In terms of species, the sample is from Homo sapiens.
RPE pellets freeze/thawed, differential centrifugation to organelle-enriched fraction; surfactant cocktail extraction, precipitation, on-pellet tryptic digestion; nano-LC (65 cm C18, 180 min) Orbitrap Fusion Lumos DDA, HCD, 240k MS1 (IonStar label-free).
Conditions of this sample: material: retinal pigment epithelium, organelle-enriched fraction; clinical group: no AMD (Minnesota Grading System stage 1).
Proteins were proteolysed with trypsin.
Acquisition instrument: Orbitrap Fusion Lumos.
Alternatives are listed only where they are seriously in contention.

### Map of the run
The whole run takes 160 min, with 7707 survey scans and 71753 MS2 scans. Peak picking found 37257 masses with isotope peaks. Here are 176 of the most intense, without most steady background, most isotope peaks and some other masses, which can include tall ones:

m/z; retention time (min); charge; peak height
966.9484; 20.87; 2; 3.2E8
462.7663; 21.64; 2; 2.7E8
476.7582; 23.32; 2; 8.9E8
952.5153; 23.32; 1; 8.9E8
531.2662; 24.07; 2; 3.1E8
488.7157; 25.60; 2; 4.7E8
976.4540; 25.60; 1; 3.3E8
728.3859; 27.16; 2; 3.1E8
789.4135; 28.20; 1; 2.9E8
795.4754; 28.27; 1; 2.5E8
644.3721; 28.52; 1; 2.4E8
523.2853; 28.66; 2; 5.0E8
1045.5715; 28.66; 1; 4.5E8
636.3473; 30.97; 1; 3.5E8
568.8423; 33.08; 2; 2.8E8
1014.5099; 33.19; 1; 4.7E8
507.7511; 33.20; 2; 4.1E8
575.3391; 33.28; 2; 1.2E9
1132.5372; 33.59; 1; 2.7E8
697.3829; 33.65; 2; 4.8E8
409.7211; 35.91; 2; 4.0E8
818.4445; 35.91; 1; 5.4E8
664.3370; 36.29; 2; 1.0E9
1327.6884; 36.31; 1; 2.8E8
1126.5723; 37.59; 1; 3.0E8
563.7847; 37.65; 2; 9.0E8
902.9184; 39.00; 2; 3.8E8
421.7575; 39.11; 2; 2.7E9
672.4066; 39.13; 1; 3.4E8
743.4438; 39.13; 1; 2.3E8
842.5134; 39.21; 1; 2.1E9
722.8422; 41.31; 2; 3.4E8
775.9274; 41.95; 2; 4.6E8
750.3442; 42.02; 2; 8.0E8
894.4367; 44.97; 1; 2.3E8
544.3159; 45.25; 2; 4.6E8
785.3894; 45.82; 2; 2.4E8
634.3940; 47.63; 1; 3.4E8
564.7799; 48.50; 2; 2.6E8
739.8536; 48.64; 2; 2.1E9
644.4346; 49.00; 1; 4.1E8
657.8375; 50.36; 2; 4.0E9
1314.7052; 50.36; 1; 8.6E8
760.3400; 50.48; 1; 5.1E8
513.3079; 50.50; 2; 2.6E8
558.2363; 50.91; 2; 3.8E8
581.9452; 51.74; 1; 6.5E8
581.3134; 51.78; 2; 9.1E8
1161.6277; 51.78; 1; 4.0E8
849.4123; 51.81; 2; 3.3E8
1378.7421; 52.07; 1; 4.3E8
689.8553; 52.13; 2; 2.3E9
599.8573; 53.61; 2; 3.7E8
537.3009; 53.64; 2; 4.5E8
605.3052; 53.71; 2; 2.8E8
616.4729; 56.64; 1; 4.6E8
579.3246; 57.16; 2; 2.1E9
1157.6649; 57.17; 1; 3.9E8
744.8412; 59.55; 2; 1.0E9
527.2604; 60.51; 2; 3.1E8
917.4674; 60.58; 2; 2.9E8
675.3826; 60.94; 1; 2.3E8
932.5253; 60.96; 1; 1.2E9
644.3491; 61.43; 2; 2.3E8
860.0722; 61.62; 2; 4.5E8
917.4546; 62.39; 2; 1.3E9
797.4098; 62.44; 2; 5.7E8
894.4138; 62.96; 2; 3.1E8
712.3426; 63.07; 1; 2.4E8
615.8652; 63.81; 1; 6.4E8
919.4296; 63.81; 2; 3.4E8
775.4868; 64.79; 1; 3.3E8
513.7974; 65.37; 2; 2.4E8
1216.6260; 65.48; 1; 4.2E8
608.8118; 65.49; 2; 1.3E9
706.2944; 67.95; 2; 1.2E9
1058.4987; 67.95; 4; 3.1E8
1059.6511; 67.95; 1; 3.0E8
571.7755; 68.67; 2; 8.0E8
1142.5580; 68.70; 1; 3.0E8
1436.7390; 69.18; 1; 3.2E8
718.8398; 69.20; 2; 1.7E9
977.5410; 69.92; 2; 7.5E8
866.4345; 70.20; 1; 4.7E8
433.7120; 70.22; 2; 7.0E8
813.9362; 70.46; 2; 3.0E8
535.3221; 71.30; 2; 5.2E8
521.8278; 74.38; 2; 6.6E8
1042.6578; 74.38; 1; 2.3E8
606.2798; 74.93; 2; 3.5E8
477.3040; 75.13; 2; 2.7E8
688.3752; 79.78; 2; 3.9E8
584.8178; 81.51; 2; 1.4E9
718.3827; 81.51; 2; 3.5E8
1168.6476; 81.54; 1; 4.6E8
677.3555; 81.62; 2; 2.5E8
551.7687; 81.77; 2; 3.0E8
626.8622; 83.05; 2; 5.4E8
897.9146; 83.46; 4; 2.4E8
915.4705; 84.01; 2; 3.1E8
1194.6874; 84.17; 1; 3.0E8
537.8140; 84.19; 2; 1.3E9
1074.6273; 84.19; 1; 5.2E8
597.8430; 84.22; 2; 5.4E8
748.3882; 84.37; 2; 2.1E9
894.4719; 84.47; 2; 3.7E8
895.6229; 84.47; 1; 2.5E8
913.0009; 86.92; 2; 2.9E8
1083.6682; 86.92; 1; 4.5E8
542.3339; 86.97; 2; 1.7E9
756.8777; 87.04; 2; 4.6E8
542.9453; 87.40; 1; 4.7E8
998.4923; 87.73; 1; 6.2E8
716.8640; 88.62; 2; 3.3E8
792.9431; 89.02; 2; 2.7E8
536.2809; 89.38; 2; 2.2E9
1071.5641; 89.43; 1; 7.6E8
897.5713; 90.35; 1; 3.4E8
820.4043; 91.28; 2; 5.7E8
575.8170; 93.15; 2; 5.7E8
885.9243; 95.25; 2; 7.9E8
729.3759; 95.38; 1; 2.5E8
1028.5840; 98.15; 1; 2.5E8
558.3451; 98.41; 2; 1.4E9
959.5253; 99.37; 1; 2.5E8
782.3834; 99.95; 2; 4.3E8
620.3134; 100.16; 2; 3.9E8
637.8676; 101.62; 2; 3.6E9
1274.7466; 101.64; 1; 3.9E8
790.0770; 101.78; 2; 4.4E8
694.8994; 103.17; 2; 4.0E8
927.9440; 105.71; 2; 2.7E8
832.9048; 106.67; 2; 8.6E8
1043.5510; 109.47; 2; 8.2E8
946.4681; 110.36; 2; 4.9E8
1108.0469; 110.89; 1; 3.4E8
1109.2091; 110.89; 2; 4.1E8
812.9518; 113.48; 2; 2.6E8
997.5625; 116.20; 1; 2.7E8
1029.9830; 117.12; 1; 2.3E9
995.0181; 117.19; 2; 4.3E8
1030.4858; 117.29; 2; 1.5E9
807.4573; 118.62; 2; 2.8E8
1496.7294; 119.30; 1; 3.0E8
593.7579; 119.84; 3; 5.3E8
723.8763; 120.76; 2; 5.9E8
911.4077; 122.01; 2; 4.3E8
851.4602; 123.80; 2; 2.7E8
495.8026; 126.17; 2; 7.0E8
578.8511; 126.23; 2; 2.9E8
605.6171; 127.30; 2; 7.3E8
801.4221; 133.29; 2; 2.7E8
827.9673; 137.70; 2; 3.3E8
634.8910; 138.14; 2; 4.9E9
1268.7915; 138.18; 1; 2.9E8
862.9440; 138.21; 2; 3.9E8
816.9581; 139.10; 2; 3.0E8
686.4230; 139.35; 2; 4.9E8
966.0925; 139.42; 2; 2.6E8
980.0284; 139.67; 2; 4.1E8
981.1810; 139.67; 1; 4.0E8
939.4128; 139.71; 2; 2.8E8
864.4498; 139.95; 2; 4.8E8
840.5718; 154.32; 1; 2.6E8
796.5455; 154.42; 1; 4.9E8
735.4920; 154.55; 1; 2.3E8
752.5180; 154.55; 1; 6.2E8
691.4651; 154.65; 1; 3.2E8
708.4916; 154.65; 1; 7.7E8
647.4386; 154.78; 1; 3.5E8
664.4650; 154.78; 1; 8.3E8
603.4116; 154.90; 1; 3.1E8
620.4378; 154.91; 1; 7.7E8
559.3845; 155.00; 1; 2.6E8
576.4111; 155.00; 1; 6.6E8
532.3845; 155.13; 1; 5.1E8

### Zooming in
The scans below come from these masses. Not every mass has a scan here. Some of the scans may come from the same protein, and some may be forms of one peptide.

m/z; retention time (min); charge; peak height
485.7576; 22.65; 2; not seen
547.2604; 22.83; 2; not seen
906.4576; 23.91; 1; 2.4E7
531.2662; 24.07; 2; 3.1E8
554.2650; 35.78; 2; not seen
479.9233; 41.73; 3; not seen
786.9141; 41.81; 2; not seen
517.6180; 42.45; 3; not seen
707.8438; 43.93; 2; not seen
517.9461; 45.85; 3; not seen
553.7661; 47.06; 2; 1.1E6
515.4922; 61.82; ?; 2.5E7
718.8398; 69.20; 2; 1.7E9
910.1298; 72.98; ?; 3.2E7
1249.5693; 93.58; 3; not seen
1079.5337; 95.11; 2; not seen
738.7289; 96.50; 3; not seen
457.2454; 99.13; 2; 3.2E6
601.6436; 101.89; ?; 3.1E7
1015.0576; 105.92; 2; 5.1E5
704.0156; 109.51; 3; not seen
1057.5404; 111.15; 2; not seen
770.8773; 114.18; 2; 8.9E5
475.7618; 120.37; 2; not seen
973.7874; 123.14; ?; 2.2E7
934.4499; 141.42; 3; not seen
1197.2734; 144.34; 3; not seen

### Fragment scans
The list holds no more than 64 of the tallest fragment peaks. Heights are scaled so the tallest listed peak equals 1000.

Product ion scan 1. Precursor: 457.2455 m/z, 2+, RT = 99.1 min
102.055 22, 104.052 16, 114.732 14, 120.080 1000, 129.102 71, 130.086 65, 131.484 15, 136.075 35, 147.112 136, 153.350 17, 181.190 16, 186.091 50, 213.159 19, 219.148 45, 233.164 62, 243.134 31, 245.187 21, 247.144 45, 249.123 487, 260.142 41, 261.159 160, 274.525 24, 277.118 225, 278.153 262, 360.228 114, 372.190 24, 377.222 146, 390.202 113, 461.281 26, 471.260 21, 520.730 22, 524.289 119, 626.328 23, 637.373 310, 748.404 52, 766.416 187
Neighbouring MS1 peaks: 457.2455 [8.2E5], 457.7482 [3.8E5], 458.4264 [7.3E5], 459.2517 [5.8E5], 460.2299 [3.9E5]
Fragment annotation:
- y(1), 147.112
- y(2), 278.153
- y(3), 377.222
- y(4), 524.289
- y(5), 637.373
- y(6), 766.416
- b(2), 277.118
- b(3), 390.202
- y(1)-18, 129.102
- y(1)-17, 130.086
- y(2)-18, 260.142
- y(6)-18, 748.404
- b(3)-18, 372.190
- a(2), 249.123
- internal FV-28, 219.148
- internal LF-28, 233.164
- internal EL, 243.134
- internal FV, 247.144
- internal LF, 261.159
- internal LFV, 360.228
- imm. E, 102.055
- imm. M, 104.052
- imm. F, 120.080
Candidates, best first:
- FELFVMK | confident, 99%
Source protein: Lysine--tRNA ligase (KARS1, Q15046)

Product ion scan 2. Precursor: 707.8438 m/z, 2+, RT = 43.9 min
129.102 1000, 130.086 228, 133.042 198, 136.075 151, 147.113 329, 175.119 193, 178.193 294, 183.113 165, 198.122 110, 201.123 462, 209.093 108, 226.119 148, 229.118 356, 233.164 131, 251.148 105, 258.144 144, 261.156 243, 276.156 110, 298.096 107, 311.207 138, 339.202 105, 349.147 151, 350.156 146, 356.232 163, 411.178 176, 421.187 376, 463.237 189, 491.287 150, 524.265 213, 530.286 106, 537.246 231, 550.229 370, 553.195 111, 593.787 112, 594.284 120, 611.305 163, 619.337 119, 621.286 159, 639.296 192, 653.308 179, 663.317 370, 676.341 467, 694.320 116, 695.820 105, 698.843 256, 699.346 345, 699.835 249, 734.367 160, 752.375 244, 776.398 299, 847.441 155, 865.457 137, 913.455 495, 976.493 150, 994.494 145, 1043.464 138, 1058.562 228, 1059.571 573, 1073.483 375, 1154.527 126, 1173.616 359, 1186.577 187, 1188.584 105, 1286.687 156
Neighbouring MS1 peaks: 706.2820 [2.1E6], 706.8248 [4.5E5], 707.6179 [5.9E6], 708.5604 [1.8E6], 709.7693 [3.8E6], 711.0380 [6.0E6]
Fragment annotation:
- y(1), 147.113
- y(2), 261.156
- y(3), 421.187
- y(4), 550.229
- y(5), 663.317
- y(6), 776.398
- y(7), 913.455
- y(8), 1073.483
- y(8)^2, 537.246
- y(9), 1186.577
- y(9)^2, 593.787
- b(2), 229.118
- b(5), 639.296
- b(6), 752.375
- b(7), 865.457
- b(8), 994.494
- b(9), 1154.527
- y(1)-18, 129.102
- y(1)-17, 130.086
- b(5)-18, 621.286
- b(6)-18, 734.367
- b(7)-18, 847.441
- b(8)-18, 976.493
- a(2), 201.123
- precursor-18^2, 698.843
- internal HL, 251.148
- internal C(cam)H, 298.096
- internal LC(cam)H, 411.178
- internal LC(cam)HL, 524.265
- imm. C(cam), 133.042
- y(9)^2+i, 594.284
- precursor-18^2+i, 699.346
Candidates, best first:
- EVLC(cam)HLIEC(cam)NK | confident, 99%
Source protein: Metalloendopeptidase OMA1, mitochondrial (OMA1, Q96E52)

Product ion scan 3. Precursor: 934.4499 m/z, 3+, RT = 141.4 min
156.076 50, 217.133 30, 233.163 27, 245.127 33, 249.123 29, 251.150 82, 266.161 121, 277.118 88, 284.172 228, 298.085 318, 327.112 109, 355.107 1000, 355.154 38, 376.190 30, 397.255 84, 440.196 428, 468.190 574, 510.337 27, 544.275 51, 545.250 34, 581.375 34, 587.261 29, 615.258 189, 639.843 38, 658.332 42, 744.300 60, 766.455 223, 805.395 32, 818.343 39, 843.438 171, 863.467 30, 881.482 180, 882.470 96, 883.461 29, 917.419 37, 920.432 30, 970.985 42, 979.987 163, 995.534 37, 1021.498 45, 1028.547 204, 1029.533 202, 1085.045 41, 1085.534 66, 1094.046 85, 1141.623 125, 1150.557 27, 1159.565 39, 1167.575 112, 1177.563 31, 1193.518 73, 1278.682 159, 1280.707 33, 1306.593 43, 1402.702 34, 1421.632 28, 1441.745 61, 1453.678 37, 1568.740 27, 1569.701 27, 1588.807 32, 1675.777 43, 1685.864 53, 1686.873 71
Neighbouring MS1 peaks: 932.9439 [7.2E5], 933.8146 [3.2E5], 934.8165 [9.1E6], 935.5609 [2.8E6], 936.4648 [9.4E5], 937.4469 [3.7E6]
Fragment annotation:
- y(2), 284.172
- y(3), 397.255
- y(4), 510.337
- y(5), 581.375
- y(7), 766.455
- y(8), 881.482
- y(9), 1028.547
- y(10), 1141.623
- y(11), 1278.682
- y(11)^2, 639.843
- y(12), 1441.745
- y(13), 1588.807
- y(14), 1685.864
- y(14)^2, 843.438
- y(17)^2, 979.987
- y(18)^2, 1029.533
- y(19)^2, 1094.046
- y(20)^2, 1167.575
- b(3), 298.085
- b(4), 355.107
- b(5), 468.190
- b(6), 615.258
- b(7), 744.300
- y(2)-18, 266.161
- y(8)-18, 863.467
- y(17)-18^2, 970.985
- y(19)-18^2, 1085.045
- y(19)-17^2, 1085.534
- a(4), 327.112
- a(5), 440.196
- a(6), 587.261
- internal PF-28, 217.133
- internal PF, 245.127
- internal FE-28, 249.123
- internal HL, 251.150
- internal FE, 277.118
- internal PGLFE, 544.275
- internal PFYH, 545.250
- internal PFYHL, 658.332
- internal PFYHLF, 805.395
- y(14)+i, 1686.873
Candidates, best first:
- C(pyrocam)GPGLFEVGSEPFYHLFDGQALLHK | likely, 70%
Source protein: Retinoid isomerohydrolase (RPE65, Q16518), if the peptide is right

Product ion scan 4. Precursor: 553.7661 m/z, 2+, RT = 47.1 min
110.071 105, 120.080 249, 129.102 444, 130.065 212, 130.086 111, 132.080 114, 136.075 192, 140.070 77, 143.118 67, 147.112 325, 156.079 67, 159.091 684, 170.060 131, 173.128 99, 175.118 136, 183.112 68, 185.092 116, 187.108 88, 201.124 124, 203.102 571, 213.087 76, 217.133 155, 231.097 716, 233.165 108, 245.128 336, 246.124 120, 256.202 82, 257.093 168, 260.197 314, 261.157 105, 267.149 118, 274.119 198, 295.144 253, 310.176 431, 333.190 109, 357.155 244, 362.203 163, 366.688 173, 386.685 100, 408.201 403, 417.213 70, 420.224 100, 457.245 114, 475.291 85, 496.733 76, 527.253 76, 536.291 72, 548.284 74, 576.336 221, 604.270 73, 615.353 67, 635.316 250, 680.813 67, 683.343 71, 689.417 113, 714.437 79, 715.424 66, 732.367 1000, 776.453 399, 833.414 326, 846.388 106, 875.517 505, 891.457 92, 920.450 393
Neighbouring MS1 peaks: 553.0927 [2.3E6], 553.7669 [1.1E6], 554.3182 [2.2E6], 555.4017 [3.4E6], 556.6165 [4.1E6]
Fragment annotation:
- y(1), 147.112
- y(2), 333.190
- y(3), 420.224
- y(5), 548.284
- y(6), 635.316
- y(7), 732.367
- y(7)^2, 366.688
- y(8), 833.414
- y(8)^2, 417.213
- y(9), 920.450
- b(2), 274.119
- y(1)-18, 129.102
- y(1)-17, 130.086
- y(8)-18^2, 408.201
- b(3)-18, 357.155
- a(2), 246.124
- imm. W, 159.091
Candidates, best first:
- WSTPSGASWK | confident, 99%
Source protein: Peroxisomal bifunctional enzyme (EHHADH, Q08426)
Probable co-eluting peptide: TEVSLTLTNK (2+), giving b(2) 231.097, y(2) 261.157, y(3) 362.203, y(4) 475.291, y(5) 576.336, y(6) 689.417, y(7) 776.453, y(8) 875.517

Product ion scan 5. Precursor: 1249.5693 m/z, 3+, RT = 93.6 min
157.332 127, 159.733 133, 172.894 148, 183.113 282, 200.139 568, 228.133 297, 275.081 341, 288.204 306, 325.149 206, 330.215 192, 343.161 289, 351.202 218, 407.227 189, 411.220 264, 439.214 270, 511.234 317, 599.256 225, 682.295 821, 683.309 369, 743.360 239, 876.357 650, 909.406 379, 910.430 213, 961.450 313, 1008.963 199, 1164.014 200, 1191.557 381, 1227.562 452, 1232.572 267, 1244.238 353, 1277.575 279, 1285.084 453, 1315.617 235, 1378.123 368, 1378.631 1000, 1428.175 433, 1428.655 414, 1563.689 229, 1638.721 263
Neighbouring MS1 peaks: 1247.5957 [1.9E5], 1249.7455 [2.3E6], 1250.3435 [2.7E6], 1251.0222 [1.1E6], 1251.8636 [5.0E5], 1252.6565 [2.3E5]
Fragment annotation:
- y(3), 351.202
- y(4), 511.234
- y(6), 682.295
- y(21)^2, 1164.014
- y(24)^2, 1285.084
- y(26)^2, 1378.123
- b(2), 228.133
- b(3), 343.161
- b(26)^2, 1428.175
- b(3)-18, 325.149
- b(4)-17, 439.214
- b(5)-17, 599.256
- b(7)-17, 876.357
- a(2), 200.139
- internal C(cam)N, 275.081
- y(26)^2+i, 1378.631
Candidates, best first:
- QVDLC(cam)NYVSVNGATAHPHIENDGTVYN(-nh3)IGNC(cam)FGK | unlikely, 15%
- QVDLC(cam)NYVSVNGATAHPHIEN(-nh3)DGTVYNIGNC(cam)FGK | unlikely, 15%
- QVDLC(cam)NYVSVN(-nh3)GATAHPHIENDGTVYNIGNC(cam)FGK | unlikely, 5%
The peaks do not settle the modification site.
Source protein: Retinoid isomerohydrolase (RPE65, Q16518), if the peptide is right

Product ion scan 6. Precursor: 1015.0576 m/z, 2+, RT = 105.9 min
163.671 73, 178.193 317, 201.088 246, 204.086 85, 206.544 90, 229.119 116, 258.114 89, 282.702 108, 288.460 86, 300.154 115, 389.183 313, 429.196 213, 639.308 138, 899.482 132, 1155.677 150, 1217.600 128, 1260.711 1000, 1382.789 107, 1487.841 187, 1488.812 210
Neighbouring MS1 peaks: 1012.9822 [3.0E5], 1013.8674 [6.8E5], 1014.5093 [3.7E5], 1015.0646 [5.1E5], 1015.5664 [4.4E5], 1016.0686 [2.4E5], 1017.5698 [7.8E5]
Fragment annotation:
- y(11), 1260.711
- y(13), 1487.841
- b(2), 201.088
- b(3), 300.154
- b(4), 429.196
- b(6)-17, 639.308
- internal EV, 229.119
Candidates, best first:
- AEVEINIPVTFHGLFKKS | probable, 90%
Source protein: Retinoid isomerohydrolase (RPE65, Q16518)

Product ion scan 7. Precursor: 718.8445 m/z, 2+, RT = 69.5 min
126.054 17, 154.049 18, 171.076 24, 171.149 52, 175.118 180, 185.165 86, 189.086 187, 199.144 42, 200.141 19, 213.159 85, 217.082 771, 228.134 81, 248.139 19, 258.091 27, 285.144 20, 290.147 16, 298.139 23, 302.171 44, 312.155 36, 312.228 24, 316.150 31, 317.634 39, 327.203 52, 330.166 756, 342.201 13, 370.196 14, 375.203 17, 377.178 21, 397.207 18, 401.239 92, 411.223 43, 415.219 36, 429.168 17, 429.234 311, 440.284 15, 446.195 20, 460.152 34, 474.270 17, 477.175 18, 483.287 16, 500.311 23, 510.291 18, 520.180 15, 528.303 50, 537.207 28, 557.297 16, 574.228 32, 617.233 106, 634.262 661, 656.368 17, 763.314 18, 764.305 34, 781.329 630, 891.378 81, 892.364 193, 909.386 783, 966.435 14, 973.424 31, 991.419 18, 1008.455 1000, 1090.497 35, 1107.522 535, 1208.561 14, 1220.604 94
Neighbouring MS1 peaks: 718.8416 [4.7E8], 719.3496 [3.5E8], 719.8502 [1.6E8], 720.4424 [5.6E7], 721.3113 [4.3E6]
Fragment annotation:
- y(1), 175.118
- y(2), 290.147
- y(3), 377.178
- y(4), 537.207
- y(5), 634.262
- y(6), 781.329
- y(7), 909.386
- y(8), 1008.455
- y(9), 1107.522
- y(10), 1220.604
- b(2), 217.082
- b(3), 330.166
- b(4), 429.234
- b(5), 528.303
- y(4)-17, 520.180
- y(5)-17, 617.233
- y(6)-18, 763.314
- y(6)-17, 764.305
- y(7)-18, 891.378
- y(7)-17, 892.364
- y(7)-18^2, 446.195
- y(9)-17, 1090.497
- b(3)-18, 312.155
- b(4)-18, 411.223
- b(5)-18, 510.291
- a(2), 189.086
- a(3), 302.171
- a(4), 401.239
- a(5), 500.311
- internal VV-28, 171.149
- internal IV-28, 185.165
- internal VV, 199.144
- internal VQ-28, 200.141
- internal IV, 213.159
- internal VQ, 228.134
- internal PC(cam), 258.091
- internal IVV, 312.228
- internal VVQ, 327.203
- internal EIV, 342.201
- internal VQF, 375.203
- internal IVVQ, 440.284
- internal PC(cam)SD, 460.152
- internal VVQF, 474.270
Candidates, best first:
- SEIVVQFPC(cam)SDR | confident, 99%
Source protein: Retinoid isomerohydrolase (RPE65, Q16518)

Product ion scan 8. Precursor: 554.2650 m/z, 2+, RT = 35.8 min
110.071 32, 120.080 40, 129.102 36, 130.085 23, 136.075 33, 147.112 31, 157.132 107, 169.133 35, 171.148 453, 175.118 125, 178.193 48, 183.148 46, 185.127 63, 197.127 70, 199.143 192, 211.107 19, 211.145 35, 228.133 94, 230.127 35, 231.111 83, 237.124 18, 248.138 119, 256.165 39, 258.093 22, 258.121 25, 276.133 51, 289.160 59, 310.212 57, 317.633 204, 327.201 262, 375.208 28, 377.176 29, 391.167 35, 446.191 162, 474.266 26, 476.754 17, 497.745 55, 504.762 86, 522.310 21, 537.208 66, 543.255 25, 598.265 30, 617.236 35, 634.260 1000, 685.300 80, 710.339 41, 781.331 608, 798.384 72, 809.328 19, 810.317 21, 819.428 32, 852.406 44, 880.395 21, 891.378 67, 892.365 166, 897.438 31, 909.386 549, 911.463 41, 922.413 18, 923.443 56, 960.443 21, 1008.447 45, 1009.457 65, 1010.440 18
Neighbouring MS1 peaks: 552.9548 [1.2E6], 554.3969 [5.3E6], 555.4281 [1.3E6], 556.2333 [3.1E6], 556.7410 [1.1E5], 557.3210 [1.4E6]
Relative to scan 7, this peptide measures about 329.16 Da lighter. The peaks in common include scan 7's y(1), y(3), y(4), y(5), y(6), y(7) and y(8). Moved by the same mass: scan 7's b(5) to 199.143 (b(2) here).
Fragment annotation:
- y(1), 175.118
- y(3), 377.176
- y(4), 537.208
- y(5), 634.260
- y(5)^2, 317.633
- y(6), 781.331
- y(6)^2, 391.167
- y(7), 909.386
- y(8), 1008.447
- b(2), 199.143
- b(3), 327.201
- b(4), 474.266
- y(5)-17, 617.236
- y(7)-18, 891.378
- y(7)-17, 892.365
- y(7)-18^2, 446.191
- a(2), 171.148
- internal VQ, 228.133
- internal QF-28, 248.138
- internal QF, 276.133
- imm. F, 120.080
Candidates, best first:
- VVQFPC(cam)SDR | confident, 99%
Source protein: Retinoid isomerohydrolase (RPE65, Q16518)

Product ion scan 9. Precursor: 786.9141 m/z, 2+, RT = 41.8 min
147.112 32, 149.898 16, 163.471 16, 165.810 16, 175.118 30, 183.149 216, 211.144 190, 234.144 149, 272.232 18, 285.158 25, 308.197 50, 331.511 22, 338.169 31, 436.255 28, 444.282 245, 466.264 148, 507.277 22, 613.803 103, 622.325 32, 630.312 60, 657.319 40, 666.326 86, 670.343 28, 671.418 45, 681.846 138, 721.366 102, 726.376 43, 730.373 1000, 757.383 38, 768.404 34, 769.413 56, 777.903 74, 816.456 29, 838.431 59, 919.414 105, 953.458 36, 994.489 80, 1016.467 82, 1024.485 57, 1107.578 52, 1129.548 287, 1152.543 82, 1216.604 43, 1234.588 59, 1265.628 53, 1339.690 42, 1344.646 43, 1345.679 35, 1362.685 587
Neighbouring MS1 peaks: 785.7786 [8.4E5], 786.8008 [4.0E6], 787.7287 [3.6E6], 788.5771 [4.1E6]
Fragment annotation:
- y(1), 147.112
- y(2), 234.144
- y(4), 444.282
- y(7), 816.456
- y(8), 953.458
- y(9), 1024.485
- y(10), 1152.543
- y(11), 1265.628
- y(12), 1362.685
- y(12)^2, 681.846
- y(13)^2, 730.373
- b(2), 211.144
- b(3), 308.197
- b(7), 757.383
- b(10), 1129.548
- b(11)^2, 613.803
- b(12), 1339.690
- b(12)^2, 670.343
- y(12)-17, 1345.679
- y(13)-18^2, 721.366
- a(2), 183.149
- precursor-18^2, 777.903
- internal PPLQ, 436.255
Candidates, best first:
- IPPLQADKEDPISK and a sodium ion in place of a proton (+21.982 Da), position not fixed by the fragments | probable, 90%
Source protein: Retinoid isomerohydrolase (RPE65, Q16518)

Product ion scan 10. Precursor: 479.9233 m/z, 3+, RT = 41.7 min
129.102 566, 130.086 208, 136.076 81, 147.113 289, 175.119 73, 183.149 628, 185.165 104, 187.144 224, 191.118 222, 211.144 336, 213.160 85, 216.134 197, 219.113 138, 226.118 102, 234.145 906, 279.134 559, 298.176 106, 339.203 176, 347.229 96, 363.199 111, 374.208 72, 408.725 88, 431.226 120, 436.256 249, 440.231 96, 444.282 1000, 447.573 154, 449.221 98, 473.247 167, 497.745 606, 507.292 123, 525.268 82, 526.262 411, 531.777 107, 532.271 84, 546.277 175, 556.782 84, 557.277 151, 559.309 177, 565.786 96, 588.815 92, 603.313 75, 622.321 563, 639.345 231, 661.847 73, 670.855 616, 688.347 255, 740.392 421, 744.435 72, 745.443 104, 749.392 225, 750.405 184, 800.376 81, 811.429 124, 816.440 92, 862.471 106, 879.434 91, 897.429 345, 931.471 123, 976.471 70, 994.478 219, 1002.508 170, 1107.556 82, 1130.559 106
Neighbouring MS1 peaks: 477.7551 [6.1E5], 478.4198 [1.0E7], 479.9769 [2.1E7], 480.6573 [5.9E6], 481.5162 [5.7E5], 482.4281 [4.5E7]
Against scan 9, this peptide measures about 135.07 Da lighter. Shared peaks include scan 9's y(1), y(2), y(4) and y(7). Moved by the same mass, divided by the ion's charge: that scan's b(7) to 622.321 (b(6) here), b(10) to 994.478 (b(9) here), b(11)^2 to 546.277 (b(10)^2 here), y(11) to 1130.559 (y(10) here).
Fragment annotation:
- y(1), 147.113
- y(2), 234.145
- y(3), 347.229
- y(4), 444.282
- y(5), 559.309
- y(6), 688.347
- y(7), 816.440
- y(7)^2, 408.725
- y(8), 931.471
- y(9), 1002.508
- y(10), 1130.559
- y(10)^2, 565.786
- y(12)^2, 670.855
- y(12)^3, 447.573
- b(4), 436.256
- b(5), 507.292
- b(6), 622.321
- b(7), 750.405
- b(8)^2, 440.231
- b(9), 994.478
- b(9)^2, 497.745
- b(10)^2, 546.277
- y(1)-18, 129.102
- y(1)-17, 130.086
- y(2)-18, 216.134
- y(10)-18^2, 556.782
- y(10)-17^2, 557.277
- y(12)-18^2, 661.847
- b(8)-18^2, 431.226
- b(9)-18, 976.471
- internal PL-28, 183.149
- internal PL, 211.144
- internal PIS, 298.176
- internal PLQ, 339.203
- internal PLQAD, 525.268
Candidates, best first:
- PPLQADKEDPISK | confident, 99%
Source protein: Retinoid isomerohydrolase (RPE65, Q16518)

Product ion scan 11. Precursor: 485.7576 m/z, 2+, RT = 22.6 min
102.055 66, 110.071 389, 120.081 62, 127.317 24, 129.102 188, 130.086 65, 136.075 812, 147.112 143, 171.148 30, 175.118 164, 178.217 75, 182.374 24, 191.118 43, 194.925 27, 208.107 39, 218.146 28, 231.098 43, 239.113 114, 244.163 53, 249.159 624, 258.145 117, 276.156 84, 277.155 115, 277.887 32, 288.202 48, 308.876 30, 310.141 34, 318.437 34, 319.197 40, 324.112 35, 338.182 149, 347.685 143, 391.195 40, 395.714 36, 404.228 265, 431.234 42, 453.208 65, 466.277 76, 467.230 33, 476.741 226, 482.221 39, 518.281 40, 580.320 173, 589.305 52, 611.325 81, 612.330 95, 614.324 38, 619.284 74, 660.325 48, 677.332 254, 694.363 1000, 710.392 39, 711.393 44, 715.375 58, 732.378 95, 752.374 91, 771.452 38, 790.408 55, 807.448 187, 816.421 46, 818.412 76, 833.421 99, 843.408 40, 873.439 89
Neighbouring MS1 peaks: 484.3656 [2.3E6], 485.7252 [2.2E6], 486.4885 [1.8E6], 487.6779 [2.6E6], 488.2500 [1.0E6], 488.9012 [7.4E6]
Fragment annotation:
- y(1), 175.118
- y(2), 338.182
- y(3), 466.277
- y(4), 580.320
- y(5), 694.363
- y(5)^2, 347.685
- y(6), 807.448
- y(6)^2, 404.228
- b(2), 277.155
- b(3), 391.195
- y(5)-17, 677.332
- y(6)-17^2, 395.714
- a(2), 249.159
- imm. Y, 136.075
Candidates, best first:
- YLNNKYR | confident, 99%
Source protein: Retinoid isomerohydrolase (RPE65, Q16518)

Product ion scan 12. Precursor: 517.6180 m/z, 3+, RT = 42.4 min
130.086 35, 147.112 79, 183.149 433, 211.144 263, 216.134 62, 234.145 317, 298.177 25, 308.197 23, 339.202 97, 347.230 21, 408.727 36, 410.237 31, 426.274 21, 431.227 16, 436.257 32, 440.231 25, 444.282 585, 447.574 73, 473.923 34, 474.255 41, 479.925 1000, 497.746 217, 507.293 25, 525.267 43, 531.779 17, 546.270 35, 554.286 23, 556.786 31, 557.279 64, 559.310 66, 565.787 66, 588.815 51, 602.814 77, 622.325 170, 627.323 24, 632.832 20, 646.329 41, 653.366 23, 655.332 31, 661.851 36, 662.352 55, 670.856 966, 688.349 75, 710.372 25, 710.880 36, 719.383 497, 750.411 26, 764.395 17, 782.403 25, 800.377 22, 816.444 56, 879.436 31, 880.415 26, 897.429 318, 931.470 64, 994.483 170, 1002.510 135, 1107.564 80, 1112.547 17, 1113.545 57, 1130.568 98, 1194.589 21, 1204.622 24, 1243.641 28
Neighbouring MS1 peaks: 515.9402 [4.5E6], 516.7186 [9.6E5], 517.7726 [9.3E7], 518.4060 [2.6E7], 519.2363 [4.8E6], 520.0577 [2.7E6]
Relative to scan 9, the neutral mass is about 21.98 Da lighter. The peaks in common include that scan's b(2), b(3), y(1), y(2), y(4) and y(7). Moved by the same mass, divided by the ion's charge: scan 9's b(10) to 1107.564, b(11)^2 to 602.814, y(8) to 931.470, y(9) to 1002.510, y(10) to 1130.568.
Fragment annotation:
- y(1), 147.112
- y(2), 234.145
- y(3), 347.230
- y(4), 444.282
- y(5), 559.310
- y(6), 688.349
- y(7), 816.444
- y(7)^2, 408.727
- y(8), 931.470
- y(9), 1002.510
- y(10), 1130.568
- y(10)^2, 565.787
- y(11), 1243.641
- y(11)^2, 622.325
- y(12)^2, 670.856
- y(12)^3, 447.574
- y(13)^2, 719.383
- y(13)^3, 479.925
- b(2), 211.144
- b(3), 308.197
- b(10), 1107.564
- b(10)^2, 554.286
- b(11), 1204.622
- b(11)^2, 602.814
- y(1)-17, 130.086
- y(2)-18, 216.134
- y(4)-18, 426.274
- y(10)-18, 1112.547
- y(10)-17, 1113.545
- y(10)-18^2, 556.786
- y(10)-17^2, 557.279
- y(12)-18^2, 661.851
- y(13)-18^2, 710.372
- a(2), 183.149
- internal PIS, 298.177
- internal PLQ, 339.202
- internal PLQA, 410.237
- internal PPLQ, 436.257
- internal PPLQA, 507.293
- internal PLQAD, 525.267
- internal PLQADK, 653.366
- y(12)-18^2+i, 662.352
- y(13)-18^2+i, 710.880
Candidates, best first:
- IPPLQADKEDPISK | confident, 99%
Source protein: Retinoid isomerohydrolase (RPE65, Q16518)

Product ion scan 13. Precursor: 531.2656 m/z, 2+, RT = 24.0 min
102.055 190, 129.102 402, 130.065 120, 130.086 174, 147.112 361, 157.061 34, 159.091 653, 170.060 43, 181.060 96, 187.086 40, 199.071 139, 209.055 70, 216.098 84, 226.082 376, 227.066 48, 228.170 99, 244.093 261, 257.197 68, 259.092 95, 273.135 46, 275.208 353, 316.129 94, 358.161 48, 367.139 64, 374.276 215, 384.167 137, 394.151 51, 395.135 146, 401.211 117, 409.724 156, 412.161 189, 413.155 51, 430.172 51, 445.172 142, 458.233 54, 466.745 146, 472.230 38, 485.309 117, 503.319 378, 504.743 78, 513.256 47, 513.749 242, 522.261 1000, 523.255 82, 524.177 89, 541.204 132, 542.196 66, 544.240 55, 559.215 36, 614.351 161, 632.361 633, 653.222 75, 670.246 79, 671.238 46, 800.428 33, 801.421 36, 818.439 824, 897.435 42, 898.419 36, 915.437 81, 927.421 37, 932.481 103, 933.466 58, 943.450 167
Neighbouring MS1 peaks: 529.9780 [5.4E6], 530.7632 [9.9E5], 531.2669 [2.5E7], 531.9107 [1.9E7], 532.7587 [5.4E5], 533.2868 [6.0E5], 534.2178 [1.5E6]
Fragment annotation:
- y(1), 147.112
- y(2), 275.208
- y(3), 374.276
- y(4), 503.319
- y(5), 632.361
- y(6), 818.439
- y(6)^2, 409.724
- y(7), 932.481
- y(7)^2, 466.745
- b(2), 244.093
- b(3), 430.172
- b(4), 559.215
- y(1)-18, 129.102
- y(1)-17, 130.086
- y(2)-18, 257.197
- y(4)-18, 485.309
- y(5)-18, 614.351
- y(6)-18, 800.428
- y(6)-17, 801.421
- y(6)-17^2, 401.211
- y(7)-17^2, 458.233
- b(2)-18, 226.082
- b(2)-17, 227.066
- b(3)-18, 412.161
- b(4)-18, 541.204
- b(5)-18, 670.246
- a(1), 102.055
- a(2), 216.098
- precursor-18^2, 522.261
- internal VK, 228.170
- internal EE, 259.092
- internal WE, 316.129
- internal EEV, 358.161
- internal WEE, 445.172
- internal WEEV, 544.240
- imm. W, 159.091
Candidates, best first:
- ENWEEVKK | confident, 99%
Source protein: Retinoid isomerohydrolase (RPE65, Q16518)

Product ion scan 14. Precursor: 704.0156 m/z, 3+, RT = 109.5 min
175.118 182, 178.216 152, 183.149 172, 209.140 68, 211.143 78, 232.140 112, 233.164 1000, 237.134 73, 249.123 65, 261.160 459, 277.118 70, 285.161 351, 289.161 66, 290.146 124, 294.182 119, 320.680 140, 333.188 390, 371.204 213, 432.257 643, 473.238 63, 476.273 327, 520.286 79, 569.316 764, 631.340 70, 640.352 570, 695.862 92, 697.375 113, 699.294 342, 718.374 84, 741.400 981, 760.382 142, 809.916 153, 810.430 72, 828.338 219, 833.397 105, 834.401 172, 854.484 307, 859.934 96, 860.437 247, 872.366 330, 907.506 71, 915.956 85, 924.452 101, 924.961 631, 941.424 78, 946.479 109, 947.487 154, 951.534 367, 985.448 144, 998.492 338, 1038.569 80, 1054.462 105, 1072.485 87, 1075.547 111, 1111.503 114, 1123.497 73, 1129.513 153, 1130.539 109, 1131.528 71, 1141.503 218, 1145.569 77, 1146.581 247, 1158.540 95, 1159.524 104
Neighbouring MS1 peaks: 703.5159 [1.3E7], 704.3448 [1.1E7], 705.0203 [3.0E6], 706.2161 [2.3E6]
Fragment annotation:
- y(1), 175.118
- y(2), 232.140
- y(3), 333.188
- y(4), 432.257
- y(5), 569.316
- y(5)^2, 285.161
- y(6), 640.352
- y(6)^2, 320.680
- y(7), 741.400
- y(7)^2, 371.204
- y(8), 854.484
- y(9), 951.534
- y(9)^2, 476.273
- y(10), 1038.569
- b(2), 261.160
- b(7), 872.366
- b(8), 985.448
- b(9), 1072.485
- b(4)-18, 473.238
- b(9)-18, 1054.462
- b(10)-18, 1141.503
- a(2), 233.164
- internal PL-28, 183.149
- internal HV-28, 209.140
- internal PL, 211.143
- internal HV, 237.134
- internal FE-28, 249.123
- internal FE, 277.118
- internal PLTAH, 520.286
Candidates, best first:
- LFETVEELSSPLTAHVTGR with an aluminium ion in place of three protons (+23.958 Da); the site is not settled | probable, 90%
Source protein: Retinoid isomerohydrolase (RPE65, Q16518)

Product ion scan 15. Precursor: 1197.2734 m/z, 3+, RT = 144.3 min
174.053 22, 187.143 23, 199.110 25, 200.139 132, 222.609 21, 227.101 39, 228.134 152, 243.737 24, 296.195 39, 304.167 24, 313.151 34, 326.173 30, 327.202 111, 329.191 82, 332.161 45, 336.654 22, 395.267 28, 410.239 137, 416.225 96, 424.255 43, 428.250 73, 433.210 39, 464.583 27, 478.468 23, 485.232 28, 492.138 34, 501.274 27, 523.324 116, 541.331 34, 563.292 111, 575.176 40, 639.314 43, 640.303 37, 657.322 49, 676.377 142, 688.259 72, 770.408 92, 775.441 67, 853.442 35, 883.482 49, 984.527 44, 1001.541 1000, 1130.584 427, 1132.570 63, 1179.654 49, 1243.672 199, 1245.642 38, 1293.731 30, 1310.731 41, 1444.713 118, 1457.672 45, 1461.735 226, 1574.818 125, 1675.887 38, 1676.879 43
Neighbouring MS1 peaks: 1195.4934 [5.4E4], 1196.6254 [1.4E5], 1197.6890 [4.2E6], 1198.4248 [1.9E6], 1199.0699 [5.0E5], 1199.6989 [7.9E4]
Fragment annotation:
- y(3), 329.191
- y(4), 416.225
- y(5), 563.292
- y(6), 676.377
- y(7), 775.441
- y(9), 1001.541
- y(9)^2, 501.274
- y(10), 1130.584
- y(11), 1243.672
- y(12), 1461.735
- y(13), 1574.818
- b(2), 228.134
- b(3), 327.202
- b(4), 428.250
- b(5), 541.331
- b(13), 1310.731
- y(12)-17, 1444.713
- b(4)-18, 410.239
- b(5)-18, 523.324
- a(2), 200.139
- internal EP-28, 199.110
- internal EP, 227.101
- internal IW(diox)-28, 304.167
- internal PNT, 313.151
- internal PEV, 326.173
- internal IW(diox), 332.161
- internal TIW(diox), 433.210
- internal PNTTA, 485.232
- internal C(cam)SDE, 492.138
Candidates, best first:
- NLVTLPNTTATAILC(cam)SDETIW(diox)LEPEVLFSGPR | probable, 90%
Source protein: Retinoid isomerohydrolase (RPE65, Q16518)

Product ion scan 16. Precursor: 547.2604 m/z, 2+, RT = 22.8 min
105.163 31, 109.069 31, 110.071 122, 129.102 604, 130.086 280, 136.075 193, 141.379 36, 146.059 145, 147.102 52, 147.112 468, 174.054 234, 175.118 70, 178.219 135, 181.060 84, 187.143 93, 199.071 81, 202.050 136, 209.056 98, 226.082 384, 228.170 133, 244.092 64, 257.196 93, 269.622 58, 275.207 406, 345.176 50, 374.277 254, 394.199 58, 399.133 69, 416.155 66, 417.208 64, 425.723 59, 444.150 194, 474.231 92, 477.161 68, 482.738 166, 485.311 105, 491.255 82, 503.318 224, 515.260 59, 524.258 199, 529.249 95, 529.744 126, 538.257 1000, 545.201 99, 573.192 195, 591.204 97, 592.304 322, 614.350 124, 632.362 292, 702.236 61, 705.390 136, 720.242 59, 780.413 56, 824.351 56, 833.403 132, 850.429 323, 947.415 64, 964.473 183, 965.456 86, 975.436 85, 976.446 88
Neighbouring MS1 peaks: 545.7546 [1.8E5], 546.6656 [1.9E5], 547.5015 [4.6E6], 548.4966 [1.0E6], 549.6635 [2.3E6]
Compared with scan 13, the neutral mass is about 31.99 Da heavier. Shared peaks include that scan's b(2), y(1), y(2), y(3), y(4) and y(5). Shifted by that mass, divided by the ion's charge: scan 13's b(4) to 591.204, y(6) to 850.429, y(6)^2 to 425.723, y(7) to 964.473, y(7)^2 to 482.738.
Fragment annotation:
- y(1), 147.112
- y(2), 275.207
- y(3), 374.277
- y(4), 503.318
- y(5), 632.362
- y(6), 850.429
- y(6)^2, 425.723
- y(7), 964.473
- y(7)^2, 482.738
- b(2), 244.092
- b(4), 591.204
- b(5), 720.242
- b(7), 947.415
- y(1)-18, 129.102
- y(1)-17, 130.086
- y(2)-18, 257.196
- y(4)-18, 485.311
- y(5)-18, 614.350
- y(6)-17, 833.403
- y(6)-17^2, 417.208
- y(7)-17^2, 474.231
- b(2)-18, 226.082
- b(3)-18, 444.150
- b(4)-18, 573.192
- b(5)-18, 702.236
- precursor-18^2, 538.257
- internal VK, 228.170
- internal W(diox)EE, 477.161
Candidates, best first:
- ENW(diox)EEVKK | probable, 90%
Source protein: Retinoid isomerohydrolase (RPE65, Q16518)

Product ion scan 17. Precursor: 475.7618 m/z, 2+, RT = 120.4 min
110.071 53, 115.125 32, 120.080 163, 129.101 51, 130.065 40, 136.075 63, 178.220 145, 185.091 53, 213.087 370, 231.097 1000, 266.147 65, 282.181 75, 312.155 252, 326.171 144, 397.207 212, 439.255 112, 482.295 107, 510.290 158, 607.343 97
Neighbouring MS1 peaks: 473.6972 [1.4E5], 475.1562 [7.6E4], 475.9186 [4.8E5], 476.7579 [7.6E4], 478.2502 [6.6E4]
Fragment annotation:
- y(2), 231.097
- b(3), 282.181
- b(4), 397.207
- b(5), 510.290
- b(6), 607.343
- y(2)-18, 213.087
- y(3)-18, 326.171
- a(5), 482.295
- internal PLDI, 439.255
Candidates, best first:
- APLDIPIPD | confident, 99%
Source protein: Proteasome activator complex subunit 2 (PSME2, Q9UL46)

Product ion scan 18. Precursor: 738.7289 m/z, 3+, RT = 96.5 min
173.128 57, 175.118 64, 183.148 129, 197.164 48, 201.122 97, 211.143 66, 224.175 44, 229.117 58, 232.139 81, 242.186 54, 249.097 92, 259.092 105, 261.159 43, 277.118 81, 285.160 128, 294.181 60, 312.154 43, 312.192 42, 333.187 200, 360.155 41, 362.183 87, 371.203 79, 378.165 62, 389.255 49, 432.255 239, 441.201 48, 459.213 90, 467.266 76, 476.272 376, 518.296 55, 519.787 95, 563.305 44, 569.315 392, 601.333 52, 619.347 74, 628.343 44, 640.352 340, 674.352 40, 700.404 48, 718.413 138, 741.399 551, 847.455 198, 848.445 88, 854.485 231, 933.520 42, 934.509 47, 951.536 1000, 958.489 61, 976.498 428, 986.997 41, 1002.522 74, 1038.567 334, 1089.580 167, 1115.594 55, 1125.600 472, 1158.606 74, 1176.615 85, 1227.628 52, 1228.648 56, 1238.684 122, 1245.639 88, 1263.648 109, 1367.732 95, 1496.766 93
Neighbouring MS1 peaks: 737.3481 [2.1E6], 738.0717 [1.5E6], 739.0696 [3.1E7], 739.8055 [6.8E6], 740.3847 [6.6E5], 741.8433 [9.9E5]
Against scan 14, the neutral mass is about 104.14 Da heavier. Recurring here: that scan's y(5)^2, y(6), y(7), y(7)^2, y(8), y(9), y(9)^2 and y(10). Shifted by that mass: that scan's b(7) to 976.498 (b(8) here), b(8) to 1089.580 (b(9) here), b(9) to 1176.615 (b(10) here).
Fragment annotation:
- y(1), 175.118
- y(2), 232.139
- y(3), 333.187
- y(4), 432.255
- y(5), 569.315
- y(5)^2, 285.160
- y(6), 640.352
- y(7), 741.399
- y(7)^2, 371.203
- y(8), 854.485
- y(9), 951.536
- y(9)^2, 476.272
- y(10), 1038.567
- y(10)^2, 519.787
- y(11), 1125.600
- y(11)^2, 563.305
- y(12), 1238.684
- y(13), 1367.732
- y(14), 1496.766
- y(18)^2, 986.997
- b(2), 242.186
- b(3), 389.255
- b(4), 518.296
- b(5), 619.347
- b(6), 718.413
- b(7), 847.455
- b(8), 976.498
- b(9), 1089.580
- b(10), 1176.615
- b(11), 1263.648
- y(9)-18, 933.520
- y(9)-17, 934.509
- y(9)-18^2, 467.266
- b(2)-18, 224.175
- b(5)-18, 601.333
- b(6)-18, 700.404
- b(8)-18, 958.489
- b(10)-18, 1158.606
- b(11)-18, 1245.639
- internal TV-28, 173.128
- internal PL-28, 183.148
- internal TV, 201.122
- internal PL, 211.143
- internal VE, 229.117
- internal EE, 259.092
- internal LF, 261.159
- internal FE, 277.118
- internal PLT-18, 294.181
- internal PLT, 312.192
- internal FET-18, 360.155
- internal FET, 378.165
Candidates, best first:
- KLFETVEELSSPLTAHVTGR | confident, 99%
Source protein: Retinoid isomerohydrolase (RPE65, Q16518)

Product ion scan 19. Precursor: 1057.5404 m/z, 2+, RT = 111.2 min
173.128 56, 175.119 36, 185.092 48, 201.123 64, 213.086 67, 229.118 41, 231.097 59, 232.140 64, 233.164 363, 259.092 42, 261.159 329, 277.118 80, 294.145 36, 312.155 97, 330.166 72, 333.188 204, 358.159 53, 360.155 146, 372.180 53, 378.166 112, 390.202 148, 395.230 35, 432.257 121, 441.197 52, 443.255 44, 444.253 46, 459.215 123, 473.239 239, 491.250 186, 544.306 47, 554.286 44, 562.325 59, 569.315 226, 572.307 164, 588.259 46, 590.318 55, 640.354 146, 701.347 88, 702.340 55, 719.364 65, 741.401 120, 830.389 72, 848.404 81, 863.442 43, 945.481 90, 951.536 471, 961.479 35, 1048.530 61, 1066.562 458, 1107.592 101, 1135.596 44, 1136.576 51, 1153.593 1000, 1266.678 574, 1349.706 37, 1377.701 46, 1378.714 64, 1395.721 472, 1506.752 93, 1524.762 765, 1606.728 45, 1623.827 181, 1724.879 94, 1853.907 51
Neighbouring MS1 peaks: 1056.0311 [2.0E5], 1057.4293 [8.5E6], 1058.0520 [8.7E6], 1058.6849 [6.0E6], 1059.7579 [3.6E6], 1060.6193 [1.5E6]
Relative to scan 14, the neutral mass is about 4.04 Da heavier. Recurring here: that scan's y(1), y(2), y(3), y(4), y(5), y(6), y(7) and y(9).
Fragment annotation:
- y(1), 175.119
- y(2), 232.140
- y(3), 333.188
- y(4), 432.257
- y(5), 569.315
- y(6), 640.354
- y(7), 741.401
- y(9), 951.536
- y(10), 1066.562
- y(11), 1153.593
- y(12), 1266.678
- y(13), 1395.721
- y(14), 1524.762
- y(15), 1623.827
- y(16), 1724.879
- y(17), 1853.907
- b(2), 261.159
- b(3), 390.202
- b(4), 491.250
- b(5), 590.318
- b(6), 719.364
- b(7), 848.404
- b(8), 961.479
- y(11)-17, 1136.576
- y(13)-18, 1377.701
- y(14)-18, 1506.752
- b(4)-18, 473.239
- b(5)-18, 572.307
- b(6)-18, 701.347
- b(7)-18, 830.389
- a(2), 233.164
- a(5), 562.325
- internal TV-28, 173.128
- internal S(fo)P-28, 185.092
- internal TV, 201.123
- internal S(fo)P, 213.086
- internal VE, 229.118
- internal ET, 231.097
- internal EE, 259.092
- internal FE, 277.118
- internal ETV-18, 312.155
- internal ETV, 330.166
- internal VEE, 358.159
- internal FET-18, 360.155
- internal FET, 378.166
- y(13)-18+i, 1378.714
Candidates, best first:
- LFETVEELSS(fo)PLTAHVTGR | probable, 90%
Source protein: Retinoid isomerohydrolase (RPE65, Q16518)

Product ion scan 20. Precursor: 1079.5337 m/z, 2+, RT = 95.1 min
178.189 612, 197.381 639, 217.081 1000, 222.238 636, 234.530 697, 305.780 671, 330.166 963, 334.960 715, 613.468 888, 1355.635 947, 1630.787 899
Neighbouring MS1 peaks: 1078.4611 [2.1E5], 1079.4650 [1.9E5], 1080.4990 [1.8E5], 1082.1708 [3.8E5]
Relative to scan 7, the neutral mass is about 721.38 Da heavier. Recurring here: that scan's b(2) and b(3). Moved by the same mass: that scan's y(5) to 1355.635 (y(11) here), y(7) to 1630.787 (y(13) here).
Fragment annotation:
- y(11), 1355.635
- y(13), 1630.787
- b(2), 217.081
- b(3), 330.166
Candidates, best first:
- SEIVVQFPC(cam)SDRFKPSYV | possible, 60%
Source protein: Retinoid isomerohydrolase (RPE65, Q16518), if the peptide is right

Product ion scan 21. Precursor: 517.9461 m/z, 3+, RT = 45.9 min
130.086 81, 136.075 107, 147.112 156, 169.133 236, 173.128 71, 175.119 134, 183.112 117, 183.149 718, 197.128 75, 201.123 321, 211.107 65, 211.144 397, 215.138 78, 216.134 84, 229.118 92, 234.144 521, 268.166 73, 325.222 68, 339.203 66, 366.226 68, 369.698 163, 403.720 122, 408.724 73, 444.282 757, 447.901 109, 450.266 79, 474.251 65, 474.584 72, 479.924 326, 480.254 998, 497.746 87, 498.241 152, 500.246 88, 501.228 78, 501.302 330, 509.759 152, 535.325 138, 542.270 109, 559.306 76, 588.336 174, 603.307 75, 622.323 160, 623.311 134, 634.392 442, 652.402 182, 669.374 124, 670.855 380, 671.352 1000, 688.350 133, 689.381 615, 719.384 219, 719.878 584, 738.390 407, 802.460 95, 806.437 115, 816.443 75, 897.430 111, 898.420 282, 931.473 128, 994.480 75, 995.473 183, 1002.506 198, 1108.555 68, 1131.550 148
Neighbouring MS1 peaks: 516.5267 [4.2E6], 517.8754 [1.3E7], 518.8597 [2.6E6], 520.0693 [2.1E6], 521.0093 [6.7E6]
Relative to scan 12, this peptide measures about 0.98 Da heavier. The peaks in common include that scan's y(2), y(4), y(5), y(6), y(7), y(7)^2, y(8) and y(9). Moved by the same mass, divided by the ion's charge: scan 12's b(10) to 1108.555, b(11)^2 to 603.307, y(10) to 1131.550, y(12)^2 to 671.352, y(12)^3 to 447.901.
Fragment annotation:
- y(1), 147.112
- y(2), 234.144
- y(4), 444.282
- y(5), 559.306
- y(6), 688.350
- y(7), 816.443
- y(7)^2, 408.724
- y(8), 931.473
- y(9), 1002.506
- y(10), 1131.550
- y(12)^2, 671.352
- y(12)^3, 447.901
- y(13)^2, 719.878
- y(13)^3, 480.254
- b(2), 211.144
- b(10), 1108.555
- b(11)^2, 603.307
- y(1)-17, 130.086
- y(2)-18, 216.134
- a(2), 183.149
Candidates, best first:
- IPPLQ(deam)ADKEDPISK | confident, 98%
Source protein: Retinoid isomerohydrolase (RPE65, Q16518)

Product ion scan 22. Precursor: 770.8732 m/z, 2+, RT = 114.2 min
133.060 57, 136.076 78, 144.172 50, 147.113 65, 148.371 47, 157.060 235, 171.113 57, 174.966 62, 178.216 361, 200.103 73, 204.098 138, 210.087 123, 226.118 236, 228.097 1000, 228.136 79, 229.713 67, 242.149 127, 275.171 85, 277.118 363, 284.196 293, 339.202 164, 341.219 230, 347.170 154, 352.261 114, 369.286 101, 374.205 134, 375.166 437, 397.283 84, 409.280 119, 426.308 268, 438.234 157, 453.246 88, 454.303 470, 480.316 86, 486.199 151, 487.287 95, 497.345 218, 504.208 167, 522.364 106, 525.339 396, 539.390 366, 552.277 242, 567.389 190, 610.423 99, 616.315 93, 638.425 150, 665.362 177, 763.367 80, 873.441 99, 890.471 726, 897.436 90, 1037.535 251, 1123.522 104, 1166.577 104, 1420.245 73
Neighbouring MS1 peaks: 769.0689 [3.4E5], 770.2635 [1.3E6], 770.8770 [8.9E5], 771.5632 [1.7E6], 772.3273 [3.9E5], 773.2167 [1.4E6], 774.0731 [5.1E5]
Fragment annotation:
- y(1), 147.113
- y(2), 275.171
- y(3), 438.234
- y(4), 552.277
- y(5), 665.362
- y(7), 890.471
- y(8), 1037.535
- y(9), 1166.577
- b(1), 157.060
- b(2), 228.097
- b(3), 375.166
- b(4), 504.208
- y(7)-17, 873.441
- b(2)-18, 210.087
- b(4)-18, 486.199
- a(2), 200.103
- a(3), 347.170
- internal PQ, 226.118
- internal IN, 228.136
- internal QI, 242.149
- internal FE, 277.118
- internal PQI, 339.202
- internal PQIN, 453.246
- imm. Y, 136.076
Candidates, best first:
- (fo)-QAFEFPQINYQK | probable, 90%
Source protein: Retinoid isomerohydrolase (RPE65, Q16518)

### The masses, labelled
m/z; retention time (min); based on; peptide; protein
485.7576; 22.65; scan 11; YLNNKYR; RPE65
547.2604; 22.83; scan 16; ENW(diox)EEVKK; RPE65
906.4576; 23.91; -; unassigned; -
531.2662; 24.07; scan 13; ENWEEVKK; RPE65
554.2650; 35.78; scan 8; VVQFPC(cam)SDR; RPE65
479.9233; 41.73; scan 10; PPLQADKEDPISK; RPE65
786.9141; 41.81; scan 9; IPPLQADKEDPISK plus a sodium ion in place of a proton (+21.982 Da), site not determined; RPE65
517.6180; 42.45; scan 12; IPPLQADKEDPISK; RPE65
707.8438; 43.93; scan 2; EVLC(cam)HLIEC(cam)NK; OMA1
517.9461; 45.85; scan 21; IPPLQ(deam)ADKEDPISK; RPE65
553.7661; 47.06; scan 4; WSTPSGASWK; EHHADH
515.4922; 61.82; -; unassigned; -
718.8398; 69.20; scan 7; SEIVVQFPC(cam)SDR; RPE65
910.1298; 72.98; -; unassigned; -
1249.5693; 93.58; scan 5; QVDLC(cam)NYVSVNGATAHPHIENDGTVYN(-nh3)IGNC(cam)FGK (only a guess); RPE65, if the peptide is right
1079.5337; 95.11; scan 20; SEIVVQFPC(cam)SDRFKPSYV (uncertain); RPE65, if the peptide is right
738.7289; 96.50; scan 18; KLFETVEELSSPLTAHVTGR; RPE65
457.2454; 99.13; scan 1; FELFVMK; KARS1
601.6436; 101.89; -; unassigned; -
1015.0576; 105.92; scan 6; AEVEINIPVTFHGLFKKS; RPE65
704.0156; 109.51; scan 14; LFETVEELSSPLTAHVTGR, carrying an aluminium ion in place of three protons (+23.958 Da) at an undetermined site; RPE65
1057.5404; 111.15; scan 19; LFETVEELSS(fo)PLTAHVTGR; RPE65
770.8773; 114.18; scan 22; (fo)-QAFEFPQINYQK; RPE65
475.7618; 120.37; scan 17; APLDIPIPD; PSME2
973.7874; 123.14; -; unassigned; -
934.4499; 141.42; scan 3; C(pyrocam)GPGLFEVGSEPFYHLFDGQALLHK (uncertain); RPE65, if the peptide is right
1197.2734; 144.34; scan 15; NLVTLPNTTATAILC(cam)SDETIW(diox)LEPEVLFSGPR; RPE65

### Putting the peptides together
- Scans 6, 7, 8, 9, 10, 11, 12, 13, 14, 15, 16, 18, 19, 21 and 22: 11 peptides of Retinoid isomerohydrolase (RPE65, Q16518). These scans cover residues 14-33, 209-234, 299-305, 348-355, 382-425 and 516-533 of its 533 residues. Scans 3, 5 and 20 may belong here too.